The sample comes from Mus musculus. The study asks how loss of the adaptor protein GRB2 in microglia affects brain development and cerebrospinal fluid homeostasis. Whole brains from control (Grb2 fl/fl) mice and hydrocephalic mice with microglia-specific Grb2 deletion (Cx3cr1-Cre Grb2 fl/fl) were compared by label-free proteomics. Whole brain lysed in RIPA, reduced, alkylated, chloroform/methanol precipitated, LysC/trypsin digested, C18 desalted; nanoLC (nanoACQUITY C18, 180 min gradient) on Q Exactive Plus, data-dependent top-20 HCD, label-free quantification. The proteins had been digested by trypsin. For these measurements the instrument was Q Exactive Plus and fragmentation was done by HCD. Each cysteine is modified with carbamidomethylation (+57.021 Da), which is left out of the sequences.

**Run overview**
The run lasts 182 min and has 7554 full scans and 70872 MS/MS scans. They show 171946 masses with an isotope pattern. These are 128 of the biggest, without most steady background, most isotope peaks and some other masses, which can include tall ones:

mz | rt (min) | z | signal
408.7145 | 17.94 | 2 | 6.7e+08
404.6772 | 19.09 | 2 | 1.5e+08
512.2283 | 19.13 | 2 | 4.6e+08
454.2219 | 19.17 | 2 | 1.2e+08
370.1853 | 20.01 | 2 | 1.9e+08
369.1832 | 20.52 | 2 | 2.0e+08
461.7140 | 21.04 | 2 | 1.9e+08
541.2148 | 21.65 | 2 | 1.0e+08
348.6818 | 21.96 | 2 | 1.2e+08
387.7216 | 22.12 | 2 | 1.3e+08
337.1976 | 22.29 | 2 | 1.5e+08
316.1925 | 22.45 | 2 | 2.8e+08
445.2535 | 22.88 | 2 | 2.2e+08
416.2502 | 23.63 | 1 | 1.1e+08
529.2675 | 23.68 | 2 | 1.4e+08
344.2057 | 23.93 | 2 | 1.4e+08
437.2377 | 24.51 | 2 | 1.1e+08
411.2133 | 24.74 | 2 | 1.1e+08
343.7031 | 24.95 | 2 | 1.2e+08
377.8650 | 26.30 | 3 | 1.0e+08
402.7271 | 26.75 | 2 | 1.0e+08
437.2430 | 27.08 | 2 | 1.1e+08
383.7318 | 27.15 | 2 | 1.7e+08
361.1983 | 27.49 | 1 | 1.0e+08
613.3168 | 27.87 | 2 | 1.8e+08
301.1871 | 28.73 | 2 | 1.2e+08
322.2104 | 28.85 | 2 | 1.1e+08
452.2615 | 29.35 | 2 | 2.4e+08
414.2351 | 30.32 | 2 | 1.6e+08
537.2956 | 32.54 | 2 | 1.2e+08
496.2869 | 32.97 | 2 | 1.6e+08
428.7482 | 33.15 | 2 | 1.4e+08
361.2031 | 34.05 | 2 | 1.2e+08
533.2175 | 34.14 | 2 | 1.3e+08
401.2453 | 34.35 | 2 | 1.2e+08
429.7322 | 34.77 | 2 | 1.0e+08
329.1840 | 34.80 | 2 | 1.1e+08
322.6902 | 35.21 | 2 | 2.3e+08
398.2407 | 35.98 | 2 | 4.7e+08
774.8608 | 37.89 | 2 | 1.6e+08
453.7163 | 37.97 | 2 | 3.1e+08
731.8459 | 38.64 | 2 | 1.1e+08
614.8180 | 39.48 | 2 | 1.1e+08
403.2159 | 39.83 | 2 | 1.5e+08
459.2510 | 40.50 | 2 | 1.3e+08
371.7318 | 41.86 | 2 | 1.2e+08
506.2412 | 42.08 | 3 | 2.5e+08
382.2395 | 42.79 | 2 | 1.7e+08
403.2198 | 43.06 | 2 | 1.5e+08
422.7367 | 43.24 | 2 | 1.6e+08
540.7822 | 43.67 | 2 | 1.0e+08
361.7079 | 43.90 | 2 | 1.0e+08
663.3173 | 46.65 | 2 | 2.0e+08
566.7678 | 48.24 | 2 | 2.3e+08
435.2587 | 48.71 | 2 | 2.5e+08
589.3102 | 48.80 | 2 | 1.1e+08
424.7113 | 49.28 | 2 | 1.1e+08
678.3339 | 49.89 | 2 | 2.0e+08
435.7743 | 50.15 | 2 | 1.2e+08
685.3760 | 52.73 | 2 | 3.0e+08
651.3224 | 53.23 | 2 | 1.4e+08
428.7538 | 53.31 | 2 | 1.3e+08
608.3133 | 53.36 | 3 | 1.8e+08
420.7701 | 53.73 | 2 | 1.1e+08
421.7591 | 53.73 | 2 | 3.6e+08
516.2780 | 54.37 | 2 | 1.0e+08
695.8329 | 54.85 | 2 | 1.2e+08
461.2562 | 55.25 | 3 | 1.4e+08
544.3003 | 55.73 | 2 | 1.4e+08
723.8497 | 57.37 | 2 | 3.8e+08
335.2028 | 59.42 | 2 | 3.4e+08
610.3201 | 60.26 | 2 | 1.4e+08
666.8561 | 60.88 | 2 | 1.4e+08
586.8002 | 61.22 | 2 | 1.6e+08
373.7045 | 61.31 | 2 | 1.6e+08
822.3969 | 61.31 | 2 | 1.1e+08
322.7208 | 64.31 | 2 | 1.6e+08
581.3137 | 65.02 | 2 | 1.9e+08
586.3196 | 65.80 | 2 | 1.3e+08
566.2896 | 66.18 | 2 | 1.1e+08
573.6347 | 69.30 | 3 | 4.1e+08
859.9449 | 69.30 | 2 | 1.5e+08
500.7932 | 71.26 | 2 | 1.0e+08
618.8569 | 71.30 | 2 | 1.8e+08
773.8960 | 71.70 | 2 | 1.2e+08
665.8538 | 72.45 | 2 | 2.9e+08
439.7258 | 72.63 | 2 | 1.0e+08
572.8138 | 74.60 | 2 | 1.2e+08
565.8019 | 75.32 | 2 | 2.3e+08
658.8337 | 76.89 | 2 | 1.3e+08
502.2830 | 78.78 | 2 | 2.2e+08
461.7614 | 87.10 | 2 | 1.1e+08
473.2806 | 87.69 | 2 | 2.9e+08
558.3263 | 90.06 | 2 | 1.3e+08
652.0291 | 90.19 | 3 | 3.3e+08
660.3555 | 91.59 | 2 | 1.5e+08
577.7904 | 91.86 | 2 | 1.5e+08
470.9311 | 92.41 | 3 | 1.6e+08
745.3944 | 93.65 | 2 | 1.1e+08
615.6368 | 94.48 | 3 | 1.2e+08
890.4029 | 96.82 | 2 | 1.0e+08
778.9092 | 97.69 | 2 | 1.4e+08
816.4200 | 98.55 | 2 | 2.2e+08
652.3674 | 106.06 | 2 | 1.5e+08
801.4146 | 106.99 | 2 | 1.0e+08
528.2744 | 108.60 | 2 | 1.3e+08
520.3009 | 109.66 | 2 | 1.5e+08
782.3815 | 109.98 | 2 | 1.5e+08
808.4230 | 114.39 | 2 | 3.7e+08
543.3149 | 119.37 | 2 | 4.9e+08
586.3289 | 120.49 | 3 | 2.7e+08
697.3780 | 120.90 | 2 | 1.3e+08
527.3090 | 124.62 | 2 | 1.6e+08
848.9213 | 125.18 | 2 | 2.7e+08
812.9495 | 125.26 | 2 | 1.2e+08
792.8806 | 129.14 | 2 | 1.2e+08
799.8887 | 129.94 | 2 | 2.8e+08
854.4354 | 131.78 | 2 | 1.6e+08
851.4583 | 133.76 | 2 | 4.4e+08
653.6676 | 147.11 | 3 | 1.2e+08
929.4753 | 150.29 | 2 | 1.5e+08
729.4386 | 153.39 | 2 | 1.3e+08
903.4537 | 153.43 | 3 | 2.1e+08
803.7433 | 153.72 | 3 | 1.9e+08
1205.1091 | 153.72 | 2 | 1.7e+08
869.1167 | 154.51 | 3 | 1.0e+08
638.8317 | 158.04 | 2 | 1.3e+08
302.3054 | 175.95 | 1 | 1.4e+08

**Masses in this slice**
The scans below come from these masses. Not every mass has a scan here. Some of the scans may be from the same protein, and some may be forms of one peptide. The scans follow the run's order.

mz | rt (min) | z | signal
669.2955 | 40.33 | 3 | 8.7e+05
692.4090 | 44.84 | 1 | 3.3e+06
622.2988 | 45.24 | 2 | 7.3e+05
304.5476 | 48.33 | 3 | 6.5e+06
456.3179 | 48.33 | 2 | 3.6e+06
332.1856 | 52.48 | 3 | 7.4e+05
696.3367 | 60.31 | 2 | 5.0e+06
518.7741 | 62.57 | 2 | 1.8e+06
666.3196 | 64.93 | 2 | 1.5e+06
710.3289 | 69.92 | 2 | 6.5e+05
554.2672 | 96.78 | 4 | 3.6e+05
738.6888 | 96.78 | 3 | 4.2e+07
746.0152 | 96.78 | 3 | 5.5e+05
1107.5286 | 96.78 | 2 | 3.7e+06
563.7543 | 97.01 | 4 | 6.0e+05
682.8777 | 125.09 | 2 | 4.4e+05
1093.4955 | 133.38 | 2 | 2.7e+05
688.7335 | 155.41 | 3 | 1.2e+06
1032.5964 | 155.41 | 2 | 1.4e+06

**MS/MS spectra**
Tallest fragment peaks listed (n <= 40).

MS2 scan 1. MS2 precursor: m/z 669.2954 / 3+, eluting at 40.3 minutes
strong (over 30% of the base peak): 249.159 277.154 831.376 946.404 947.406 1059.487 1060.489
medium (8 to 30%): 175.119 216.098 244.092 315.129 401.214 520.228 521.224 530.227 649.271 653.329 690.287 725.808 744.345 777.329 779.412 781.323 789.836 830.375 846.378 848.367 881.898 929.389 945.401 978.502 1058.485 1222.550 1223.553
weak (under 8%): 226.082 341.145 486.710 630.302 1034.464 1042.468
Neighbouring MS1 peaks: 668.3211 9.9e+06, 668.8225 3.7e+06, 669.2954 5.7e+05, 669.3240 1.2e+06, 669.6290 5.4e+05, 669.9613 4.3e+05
Assignments: 175.12 is y1, 216.10 is a2, 226.08 is b2-H2O, 244.09 is b2, 315.13 is b3, 486.71 is b9 2+, 520.23 is y4, 521.22 is b10-H2O 2+, 530.23 is b10 2+, 649.27 is y5, 690.29 is y12 2+, 725.81 is y13 2+, 777.33 is y6, 781.32 is y14-NH3 2+, 789.84 is y14 2+, 846.38 is y15 2+, 848.37 is y7, 881.90 is y16 2+, 1034.46 is y9
Ranking:
1. NEAIQAAHDSVAQEGQCR, carrying a sodium ion in place of a proton (+21.982 Da) at an undetermined site	highly likely
From: Ubiquitin carboxyl-terminal hydrolase isozyme L1 (Uchl1, Q9R0P9)

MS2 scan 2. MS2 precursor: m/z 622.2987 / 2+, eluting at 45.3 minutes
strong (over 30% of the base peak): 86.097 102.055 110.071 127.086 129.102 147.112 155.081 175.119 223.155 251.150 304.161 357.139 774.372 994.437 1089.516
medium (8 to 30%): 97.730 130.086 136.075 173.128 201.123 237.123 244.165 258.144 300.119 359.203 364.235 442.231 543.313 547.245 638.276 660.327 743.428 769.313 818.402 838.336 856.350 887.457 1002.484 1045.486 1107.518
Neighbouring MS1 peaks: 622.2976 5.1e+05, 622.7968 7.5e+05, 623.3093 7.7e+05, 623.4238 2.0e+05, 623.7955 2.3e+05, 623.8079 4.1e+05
Assignments: 86.10 is L/I immonium, 102.06 is E immonium, 127.09 is a2, 155.08 is b2, 175.12 is y1, 300.12 is internal PSD, 304.16 is y2, 357.14 is b4, 547.25 is y4, 660.33 is y5, 774.37 is y6, 887.46 is y7, 1002.48 is y8, 1089.52 is y9
Ranking:
1. GPSDINLQDER	almost certain
From: Rho GTPase-activating protein 23 (Arhgap23, Q69ZH9)

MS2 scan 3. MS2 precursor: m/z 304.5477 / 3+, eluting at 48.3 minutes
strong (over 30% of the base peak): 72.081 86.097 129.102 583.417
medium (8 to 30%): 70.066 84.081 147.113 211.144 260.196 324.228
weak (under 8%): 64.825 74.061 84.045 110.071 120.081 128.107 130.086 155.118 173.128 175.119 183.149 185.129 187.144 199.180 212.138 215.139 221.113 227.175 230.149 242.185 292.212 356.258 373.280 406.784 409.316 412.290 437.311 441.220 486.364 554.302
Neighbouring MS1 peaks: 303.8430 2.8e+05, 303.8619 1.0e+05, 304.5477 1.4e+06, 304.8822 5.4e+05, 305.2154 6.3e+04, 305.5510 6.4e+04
Assignments: 70.07 is P immonium, 72.08 is V immonium, 74.06 is y1 2+, 84.08 is K-NH3 immonium, 86.10 is L/I immonium, 129.10 is y1-H2O, 130.09 is y1-NH3, 147.11 is y1, 173.13 is a2, 183.15 is internal PL-CO, 187.14 is y3 2+, 199.18 is internal LL-CO, 211.14 is internal PL, 212.14 is internal TK-H2O, 227.18 is internal LL, 230.15 is internal TK, 242.19 is y2-H2O, 260.20 is y2, 292.21 is y5 2+, 324.23 is internal PLL, 356.26 is y6 2+, 373.28 is y3, 406.78 is y7 2+, 437.31 is internal PLLL, 486.36 is y4, 583.42 is y5
Ranking:
1. VTKPLLLK	almost certain
From: Copine-6 (Cpne6, Q9Z140)

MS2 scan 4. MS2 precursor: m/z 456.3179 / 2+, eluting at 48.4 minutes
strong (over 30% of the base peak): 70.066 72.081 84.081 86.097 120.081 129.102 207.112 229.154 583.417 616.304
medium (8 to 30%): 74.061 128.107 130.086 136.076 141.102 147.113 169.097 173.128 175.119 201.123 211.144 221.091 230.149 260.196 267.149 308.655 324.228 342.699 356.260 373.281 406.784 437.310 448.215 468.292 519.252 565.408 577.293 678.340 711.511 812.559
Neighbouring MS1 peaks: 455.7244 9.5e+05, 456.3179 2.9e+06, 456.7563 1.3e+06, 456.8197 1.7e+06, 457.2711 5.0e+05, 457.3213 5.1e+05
The same neutral mass as scan 3, in a different charge state and at about the same time. The peaks in common include that scan's y1, y2, y3, y5, y6 2+ and y7 2+.
Assignments: 70.07 is P immonium, 72.08 is V immonium, 74.06 is T immonium, 84.08 is K-NH3 immonium, 86.10 is L/I immonium, 129.10 is y1-H2O, 130.09 is y1-NH3, 147.11 is y1, 173.13 is a2, 201.12 is b2, 211.14 is internal PL, 230.15 is internal TK, 260.20 is y2, 324.23 is internal PLL, 356.26 is y6 2+, 373.28 is y3, 406.78 is y7 2+, 437.31 is internal PLLL, 583.42 is y5, 711.51 is y6, 812.56 is y7
Ranking:
1. VTKPLLLK	almost certain
From: Copine-6 (Cpne6, Q9Z140)

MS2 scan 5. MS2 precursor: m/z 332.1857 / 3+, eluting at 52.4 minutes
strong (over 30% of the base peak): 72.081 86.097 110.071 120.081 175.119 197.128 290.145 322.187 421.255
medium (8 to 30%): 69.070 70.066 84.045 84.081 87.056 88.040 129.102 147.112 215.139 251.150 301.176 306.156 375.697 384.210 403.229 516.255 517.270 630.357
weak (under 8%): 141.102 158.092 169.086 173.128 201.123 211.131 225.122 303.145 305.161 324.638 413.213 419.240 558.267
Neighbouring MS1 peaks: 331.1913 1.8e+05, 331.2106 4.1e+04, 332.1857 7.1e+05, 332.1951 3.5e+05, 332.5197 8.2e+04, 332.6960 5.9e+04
Assignments: 86.10 is L/I immonium, 87.06 is a1, 88.04 is D immonium, 110.07 is H immonium, 158.09 is y1-NH3, 175.12 is y1, 251.15 is internal IH, 290.15 is y2, 375.70 is y6-NH3 2+, 384.21 is y6 2+, 403.23 is y3, 517.27 is y4, 630.36 is y5
Ranking:
1. NIHLNLDR	almost certain
From: RNA-binding protein 8A (Rbm8a, Q9CWZ3)

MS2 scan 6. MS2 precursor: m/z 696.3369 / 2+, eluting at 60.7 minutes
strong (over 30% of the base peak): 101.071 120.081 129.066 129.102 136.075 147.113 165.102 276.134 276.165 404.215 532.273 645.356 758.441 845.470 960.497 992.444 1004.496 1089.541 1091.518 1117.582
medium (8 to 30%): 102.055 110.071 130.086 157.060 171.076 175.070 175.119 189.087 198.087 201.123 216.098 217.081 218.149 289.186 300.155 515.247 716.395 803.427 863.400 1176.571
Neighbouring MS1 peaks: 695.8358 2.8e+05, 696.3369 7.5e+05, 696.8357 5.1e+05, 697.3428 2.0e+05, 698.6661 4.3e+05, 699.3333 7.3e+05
Assignments: 101.07 is a2, 102.06 is E immonium, 129.07 is b2, 129.10 is y1-H2O, 130.09 is y1-NH3, 147.11 is y1, 157.06 is internal SS-H2O, 175.07 is internal SS, 189.09 is internal SE-CO, 198.09 is b3-H2O, 201.12 is y2-NH3, 216.10 is b3, 217.08 is internal SE, 218.15 is y2, 289.19 is y3, 404.22 is y4, 515.25 is y5-NH3, 532.27 is y5, 645.36 is y6, 758.44 is y7, 845.47 is y8, 960.50 is y9, 1089.54 is y10, 1176.57 is y11
Ranking:
1. GASSEDSLLQDAAK	almost certain
From: Ubiquitin carboxyl-terminal hydrolase isozyme L1 (Uchl1, Q9R0P9)

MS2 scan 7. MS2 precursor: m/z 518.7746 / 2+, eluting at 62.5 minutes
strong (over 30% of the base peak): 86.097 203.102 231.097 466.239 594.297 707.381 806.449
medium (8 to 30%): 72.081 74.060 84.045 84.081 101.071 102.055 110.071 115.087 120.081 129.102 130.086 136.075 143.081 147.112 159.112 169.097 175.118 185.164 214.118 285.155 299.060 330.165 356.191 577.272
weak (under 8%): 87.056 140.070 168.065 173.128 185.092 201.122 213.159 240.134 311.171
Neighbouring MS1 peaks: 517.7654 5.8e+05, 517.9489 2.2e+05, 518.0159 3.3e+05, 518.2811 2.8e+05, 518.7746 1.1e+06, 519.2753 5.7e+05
Assignments: 72.08 is V immonium, 74.06 is a1, 84.05 is E-H2O immonium, 86.10 is L/I immonium, 101.07 is Q immonium, 102.06 is E immonium, 120.08 is F immonium, 175.12 is y1, 185.16 is internal VL-CO, 203.10 is a2, 213.16 is internal VL, 231.10 is b2, 330.17 is b3, 466.24 is y4, 577.27 is y5-NH3, 594.30 is y5, 707.38 is y6, 806.45 is y7
Ranking:
1. TEVLQGFSR	almost certain
From: Rap1 GTPase-activating protein 1 (Rap1gap, A2ALS5)

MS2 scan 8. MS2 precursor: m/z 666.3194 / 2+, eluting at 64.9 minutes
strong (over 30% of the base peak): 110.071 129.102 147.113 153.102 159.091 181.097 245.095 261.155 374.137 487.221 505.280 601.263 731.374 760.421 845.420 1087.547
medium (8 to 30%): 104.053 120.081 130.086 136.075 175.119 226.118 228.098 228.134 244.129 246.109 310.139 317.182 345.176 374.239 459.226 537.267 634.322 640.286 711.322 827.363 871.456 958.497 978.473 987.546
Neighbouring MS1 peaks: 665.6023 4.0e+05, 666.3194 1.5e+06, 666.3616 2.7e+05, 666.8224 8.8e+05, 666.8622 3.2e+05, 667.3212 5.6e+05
Assignments: 104.05 is M immonium, 129.10 is y1-H2O, 130.09 is y1-NH3, 147.11 is y1, 181.10 is b2-CH4SO, 228.13 is internal IN, 244.13 is y2-NH3, 245.10 is b2, 261.16 is y2, 310.14 is b3-CH4SO, 374.14 is b3, 374.24 is y3, 459.23 is a4, 487.22 is b4, 505.28 is y4, 537.27 is b5-CH4SO, 601.26 is b5, 634.32 is y5, 731.37 is y6, 827.36 is b7, 845.42 is y7, 958.50 is y8, 1087.55 is y9
Ranking:
1. PM(ox)EINPEMLNK	almost certain
From: Ubiquitin carboxyl-terminal hydrolase isozyme L1 (Uchl1, Q9R0P9)

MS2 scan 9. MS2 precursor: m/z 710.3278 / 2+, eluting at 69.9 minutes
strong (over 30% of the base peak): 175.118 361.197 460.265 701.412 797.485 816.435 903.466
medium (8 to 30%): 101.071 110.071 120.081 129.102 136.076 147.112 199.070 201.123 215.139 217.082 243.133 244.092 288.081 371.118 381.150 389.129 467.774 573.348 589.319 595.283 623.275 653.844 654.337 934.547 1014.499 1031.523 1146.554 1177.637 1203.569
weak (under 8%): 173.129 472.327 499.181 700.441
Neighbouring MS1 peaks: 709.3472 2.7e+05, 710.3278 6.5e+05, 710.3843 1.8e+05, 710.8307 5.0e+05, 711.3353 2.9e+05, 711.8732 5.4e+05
Assignments: 101.07 is Q immonium, 175.12 is y1, 199.07 is b2-H2O, 217.08 is b2, 244.09 is internal DQ, 288.08 is internal N(deam)GD, 361.20 is y2, 371.12 is b4-H2O, 389.13 is b4, 460.27 is y3, 499.18 is b5-H2O, 573.35 is y4, 701.41 is y5, 816.44 is y6, 903.47 is y7, 1014.50 is y8-NH3, 1031.52 is y8, 1146.55 is y9, 1203.57 is y10
Ranking:
1. TN(deam)GDQSDQLVWR	almost certain
From: Copine-6 (Cpne6, Q9Z140)

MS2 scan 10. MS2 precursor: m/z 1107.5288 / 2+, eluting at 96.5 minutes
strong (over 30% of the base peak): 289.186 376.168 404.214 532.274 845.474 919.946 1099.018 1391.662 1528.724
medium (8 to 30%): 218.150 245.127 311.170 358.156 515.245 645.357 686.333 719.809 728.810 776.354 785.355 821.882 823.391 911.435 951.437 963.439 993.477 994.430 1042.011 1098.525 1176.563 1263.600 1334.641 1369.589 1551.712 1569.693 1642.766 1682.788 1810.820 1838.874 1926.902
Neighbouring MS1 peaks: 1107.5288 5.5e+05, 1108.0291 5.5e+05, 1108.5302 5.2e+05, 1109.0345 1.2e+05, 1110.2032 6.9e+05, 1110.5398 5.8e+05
Relative to scan 6, the neutral mass is about 822.38 Da heavier. Shared peaks include that scan's y2, y3, y4, y5, y6, y8 and y11. Shifted by that mass: scan 6's b2 to 951.44 (b9 here).
Assignments: 218.15 is y2, 245.13 is internal PF, 289.19 is y3, 311.17 is internal PVN, 358.16 is b3-H2O, 376.17 is b3, 404.21 is y4, 515.25 is y5-NH3, 532.27 is y5, 645.36 is y6, 686.33 is b6, 719.81 is b14-H2O 2+, 728.81 is b14 2+, 776.35 is b15-H2O 2+, 785.36 is b15 2+, 821.88 is y16 2+, 823.39 is b7, 845.47 is y8, 911.44 is y18-NH3 2+, 919.95 is y18 2+, 951.44 is b9, 963.44 is b18 2+, 993.48 is y19 2+, 1042.01 is y20 2+, 1098.53 is p-H2O 2+, 1099.02 is p-NH3 2+, 1176.56 is y11, 1263.60 is y12, 1334.64 is y13, 1369.59 is b13, 1391.66 is y14, 1528.72 is y15, 1569.69 is b15, 1642.77 is y16, 1682.79 is b16, 1810.82 is b17, 1838.87 is y18
Ranking:
1. MPFPVNHGASSEDSLLQDAAK	almost certain
From: Ubiquitin carboxyl-terminal hydrolase isozyme L1 (Uchl1, Q9R0P9)

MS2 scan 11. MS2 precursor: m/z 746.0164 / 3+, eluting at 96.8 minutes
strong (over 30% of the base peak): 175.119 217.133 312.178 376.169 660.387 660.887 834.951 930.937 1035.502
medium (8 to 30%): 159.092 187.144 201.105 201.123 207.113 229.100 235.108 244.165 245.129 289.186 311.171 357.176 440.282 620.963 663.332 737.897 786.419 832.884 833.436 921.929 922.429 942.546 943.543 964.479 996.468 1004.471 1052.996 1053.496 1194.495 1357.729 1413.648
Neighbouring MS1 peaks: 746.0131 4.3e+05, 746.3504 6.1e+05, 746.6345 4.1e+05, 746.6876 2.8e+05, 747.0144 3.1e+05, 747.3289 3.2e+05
Assignments: 201.11 is a2, 201.12 is y2-NH3, 229.10 is b2, 289.19 is y3, 311.17 is internal PVN, 357.18 is internal LQD, 376.17 is b3, 620.96 is y18 3+, 832.88 is y16 2+, 921.93 is y18-H2O 2+, 922.43 is y18-NH3 2+, 930.94 is y18 2+, 1004.47 is y19 2+, 1053.00 is y20 2+, 1053.50 is y20 2+ iso1, 1413.65 is y14
Ranking:
1. MPFPVNHGASSEDSLLQDAAK with a sodium ion in place of a proton (+21.982 Da) (unlocalised)	about even
From: Ubiquitin carboxyl-terminal hydrolase isozyme L1 (Uchl1, Q9R0P9), if the peptide is right

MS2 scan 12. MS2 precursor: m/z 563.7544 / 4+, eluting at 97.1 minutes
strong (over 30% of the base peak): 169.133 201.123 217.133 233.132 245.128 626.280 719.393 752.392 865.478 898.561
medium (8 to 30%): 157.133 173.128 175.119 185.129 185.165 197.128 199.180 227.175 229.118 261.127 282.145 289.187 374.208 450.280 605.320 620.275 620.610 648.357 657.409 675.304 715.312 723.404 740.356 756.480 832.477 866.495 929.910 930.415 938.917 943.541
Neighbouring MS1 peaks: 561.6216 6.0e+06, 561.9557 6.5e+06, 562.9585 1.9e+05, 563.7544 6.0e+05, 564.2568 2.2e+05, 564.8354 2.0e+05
Assignments: no assignments
Ranking: no confident match

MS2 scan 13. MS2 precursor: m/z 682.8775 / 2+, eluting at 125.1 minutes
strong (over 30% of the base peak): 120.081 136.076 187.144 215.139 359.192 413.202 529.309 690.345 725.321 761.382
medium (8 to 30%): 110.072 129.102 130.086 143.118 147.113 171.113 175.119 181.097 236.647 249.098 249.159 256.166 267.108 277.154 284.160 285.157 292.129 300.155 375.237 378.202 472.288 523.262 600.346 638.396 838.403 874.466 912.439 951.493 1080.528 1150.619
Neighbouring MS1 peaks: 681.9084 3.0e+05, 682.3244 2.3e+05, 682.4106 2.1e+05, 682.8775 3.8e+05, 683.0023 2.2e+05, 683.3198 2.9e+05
Assignments: 120.08 is F immonium, 129.10 is y1-H2O, 130.09 is y1-NH3, 136.08 is Y immonium, 147.11 is y1, 187.14 is a2, 215.14 is b2, 249.16 is internal LY-CO, 277.15 is internal LY, 359.19 is y3, 378.20 is b3, 690.35 is y6, 761.38 is y7, 874.47 is y8, 1150.62 is y10
Ranking:
1. TLYLLAPSFPDK	almost certain
From: Citron Rho-interacting kinase (Cit, P49025)

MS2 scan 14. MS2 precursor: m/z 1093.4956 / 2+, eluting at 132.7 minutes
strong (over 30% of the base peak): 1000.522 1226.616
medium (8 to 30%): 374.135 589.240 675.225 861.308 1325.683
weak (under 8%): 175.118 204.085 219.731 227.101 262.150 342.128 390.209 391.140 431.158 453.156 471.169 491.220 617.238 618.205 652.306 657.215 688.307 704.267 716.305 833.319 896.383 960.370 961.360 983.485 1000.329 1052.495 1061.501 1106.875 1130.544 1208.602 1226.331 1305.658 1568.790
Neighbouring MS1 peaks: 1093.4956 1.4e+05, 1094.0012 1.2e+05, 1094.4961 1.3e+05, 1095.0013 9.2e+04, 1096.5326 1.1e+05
Assignments: 175.12 is y1, 227.10 is internal PE, 262.15 is y2, 342.13 is b3, 374.14 is internal PEM(ox), 390.21 is y4, 391.14 is internal M(ox)GW, 431.16 is internal PEM(ox)G, 453.16 is b4-H2O, 471.17 is b4, 617.24 is internal PEM(ox)GW, 618.21 is b5, 657.22 is b6-H2O, 675.23 is b6, 716.31 is internal PEM(ox)GWV, 861.31 is b7, 960.37 is b8, 983.49 is y10-NH3, 1000.52 is y10, 1061.50 is p-CH4SO 2+, 1208.60 is y12-H2O, 1226.62 is y12, 1325.68 is y13, 1568.79 is y15
Ranking:
1. (ac)-SDPEM(ox)GWVPEPPAMTLGASR	almost certain
From: Copine-6 (Cpne6, Q9Z140)

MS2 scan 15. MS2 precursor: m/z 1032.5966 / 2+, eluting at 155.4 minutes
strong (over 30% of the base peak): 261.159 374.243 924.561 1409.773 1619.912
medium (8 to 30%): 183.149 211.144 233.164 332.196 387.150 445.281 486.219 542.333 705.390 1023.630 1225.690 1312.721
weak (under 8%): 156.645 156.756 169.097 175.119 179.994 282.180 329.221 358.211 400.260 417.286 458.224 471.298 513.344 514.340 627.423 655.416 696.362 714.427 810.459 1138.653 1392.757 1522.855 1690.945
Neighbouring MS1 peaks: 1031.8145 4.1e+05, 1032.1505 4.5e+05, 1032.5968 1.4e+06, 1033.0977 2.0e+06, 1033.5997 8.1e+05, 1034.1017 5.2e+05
Assignments: 169.10 is internal AP, 175.12 is y1, 183.15 is internal PL-CO, 211.14 is internal PL, 233.16 is a2, 261.16 is b2, 282.18 is internal LAP, 332.20 is internal FLA, 374.24 is b3, 387.15 is internal PSSD, 417.29 is a4, 445.28 is b4, 486.22 is internal PSSDV, 514.34 is a5, 542.33 is b5, 627.42 is a6, 655.42 is b6, 705.39 is y13 2+, 714.43 is y6, 810.46 is y15 2+, 924.56 is y8, 1023.63 is y9, 1138.65 is y10, 1225.69 is y11, 1312.72 is y12, 1392.76 is y13-NH3, 1409.77 is y13, 1522.86 is y14, 1619.91 is y15, 1690.95 is y16
Ranking:
1. LFLAPLPSSDVPLGQQLLR	almost certain
From: Arf-GAP with GTPase, ANK repeat and PH domain-containing protein 3 (Agap3, Q8VHH5)

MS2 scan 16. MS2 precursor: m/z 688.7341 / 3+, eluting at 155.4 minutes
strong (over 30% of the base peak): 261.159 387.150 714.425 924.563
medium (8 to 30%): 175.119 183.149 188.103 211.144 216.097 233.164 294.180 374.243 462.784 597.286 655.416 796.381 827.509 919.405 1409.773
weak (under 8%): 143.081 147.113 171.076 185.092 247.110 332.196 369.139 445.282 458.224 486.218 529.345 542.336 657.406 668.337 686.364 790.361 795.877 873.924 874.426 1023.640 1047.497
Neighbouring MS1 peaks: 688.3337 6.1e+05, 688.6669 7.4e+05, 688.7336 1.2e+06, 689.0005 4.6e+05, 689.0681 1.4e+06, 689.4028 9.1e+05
Same neutral mass as scan 15, at another charge and at about the same time. The peaks in common include that scan's b3, b4, b5, b6, y1, y6, y8 and y13.
Assignments: 175.12 is y1, 183.15 is internal PL-CO, 185.09 is internal PS, 211.14 is internal PL, 233.16 is a2, 261.16 is b2, 332.20 is internal FLA, 374.24 is b3, 387.15 is internal PSSD, 445.28 is b4, 462.78 is y8 2+, 486.22 is internal PSSDV, 529.35 is y4, 542.34 is b5, 597.29 is internal PLPSSD, 655.42 is b6, 657.41 is y5, 714.43 is y6, 827.51 is y7, 924.56 is y8, 1409.77 is y13
Ranking:
1. LFLAPLPSSDVPLGQQLLR	almost certain
From: Arf-GAP with GTPase, ANK repeat and PH domain-containing protein 3 (Agap3, Q8VHH5)

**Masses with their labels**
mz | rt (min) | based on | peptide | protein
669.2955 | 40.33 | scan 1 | NEAIQAAHDSVAQEGQCR + a sodium ion in place of a proton (+21.982 Da) (site open) | Uchl1
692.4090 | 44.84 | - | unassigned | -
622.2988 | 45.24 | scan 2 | GPSDINLQDER | Arhgap23
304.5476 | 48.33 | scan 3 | VTKPLLLK | Cpne6
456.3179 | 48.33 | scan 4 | VTKPLLLK | Cpne6
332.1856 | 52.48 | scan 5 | NIHLNLDR | Rbm8a
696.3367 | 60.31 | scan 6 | GASSEDSLLQDAAK | Uchl1
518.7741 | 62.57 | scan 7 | TEVLQGFSR | Rap1gap
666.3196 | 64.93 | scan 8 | PM(ox)EINPEMLNK | Uchl1
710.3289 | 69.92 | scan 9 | TN(deam)GDQSDQLVWR | Cpne6
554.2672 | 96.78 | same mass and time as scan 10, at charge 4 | MPFPVNHGASSEDSLLQDAAK | Uchl1
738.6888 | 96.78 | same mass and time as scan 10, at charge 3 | MPFPVNHGASSEDSLLQDAAK | Uchl1
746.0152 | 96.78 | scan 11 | MPFPVNHGASSEDSLLQDAAK plus a sodium ion in place of a proton (+21.982 Da), site not determined (only a guess) | Uchl1, if the peptide is right
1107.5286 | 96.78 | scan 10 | MPFPVNHGASSEDSLLQDAAK | Uchl1
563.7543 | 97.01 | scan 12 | unassigned | -
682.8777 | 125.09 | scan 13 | TLYLLAPSFPDK | Cit
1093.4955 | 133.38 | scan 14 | (ac)-SDPEM(ox)GWVPEPPAMTLGASR | Cpne6
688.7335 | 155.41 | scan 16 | LFLAPLPSSDVPLGQQLLR | Agap3
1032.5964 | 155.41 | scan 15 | LFLAPLPSSDVPLGQQLLR | Agap3

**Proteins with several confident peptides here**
- Scans 1, 6, 8 and 10: 4 peptides of Ubiquitin carboxyl-terminal hydrolase isozyme L1 (Uchl1, Q9R0P9). These scans cover residues 5-15, 136-153 and 179-199 of its 223 residues. Scan 11 may belong here too.
- Scans 3, 4, 9 and 14: 3 peptides of Copine-6 (Cpne6, Q9Z140). These scans cover residues 2-21, 123-130 and 181-192 of its 557 residues.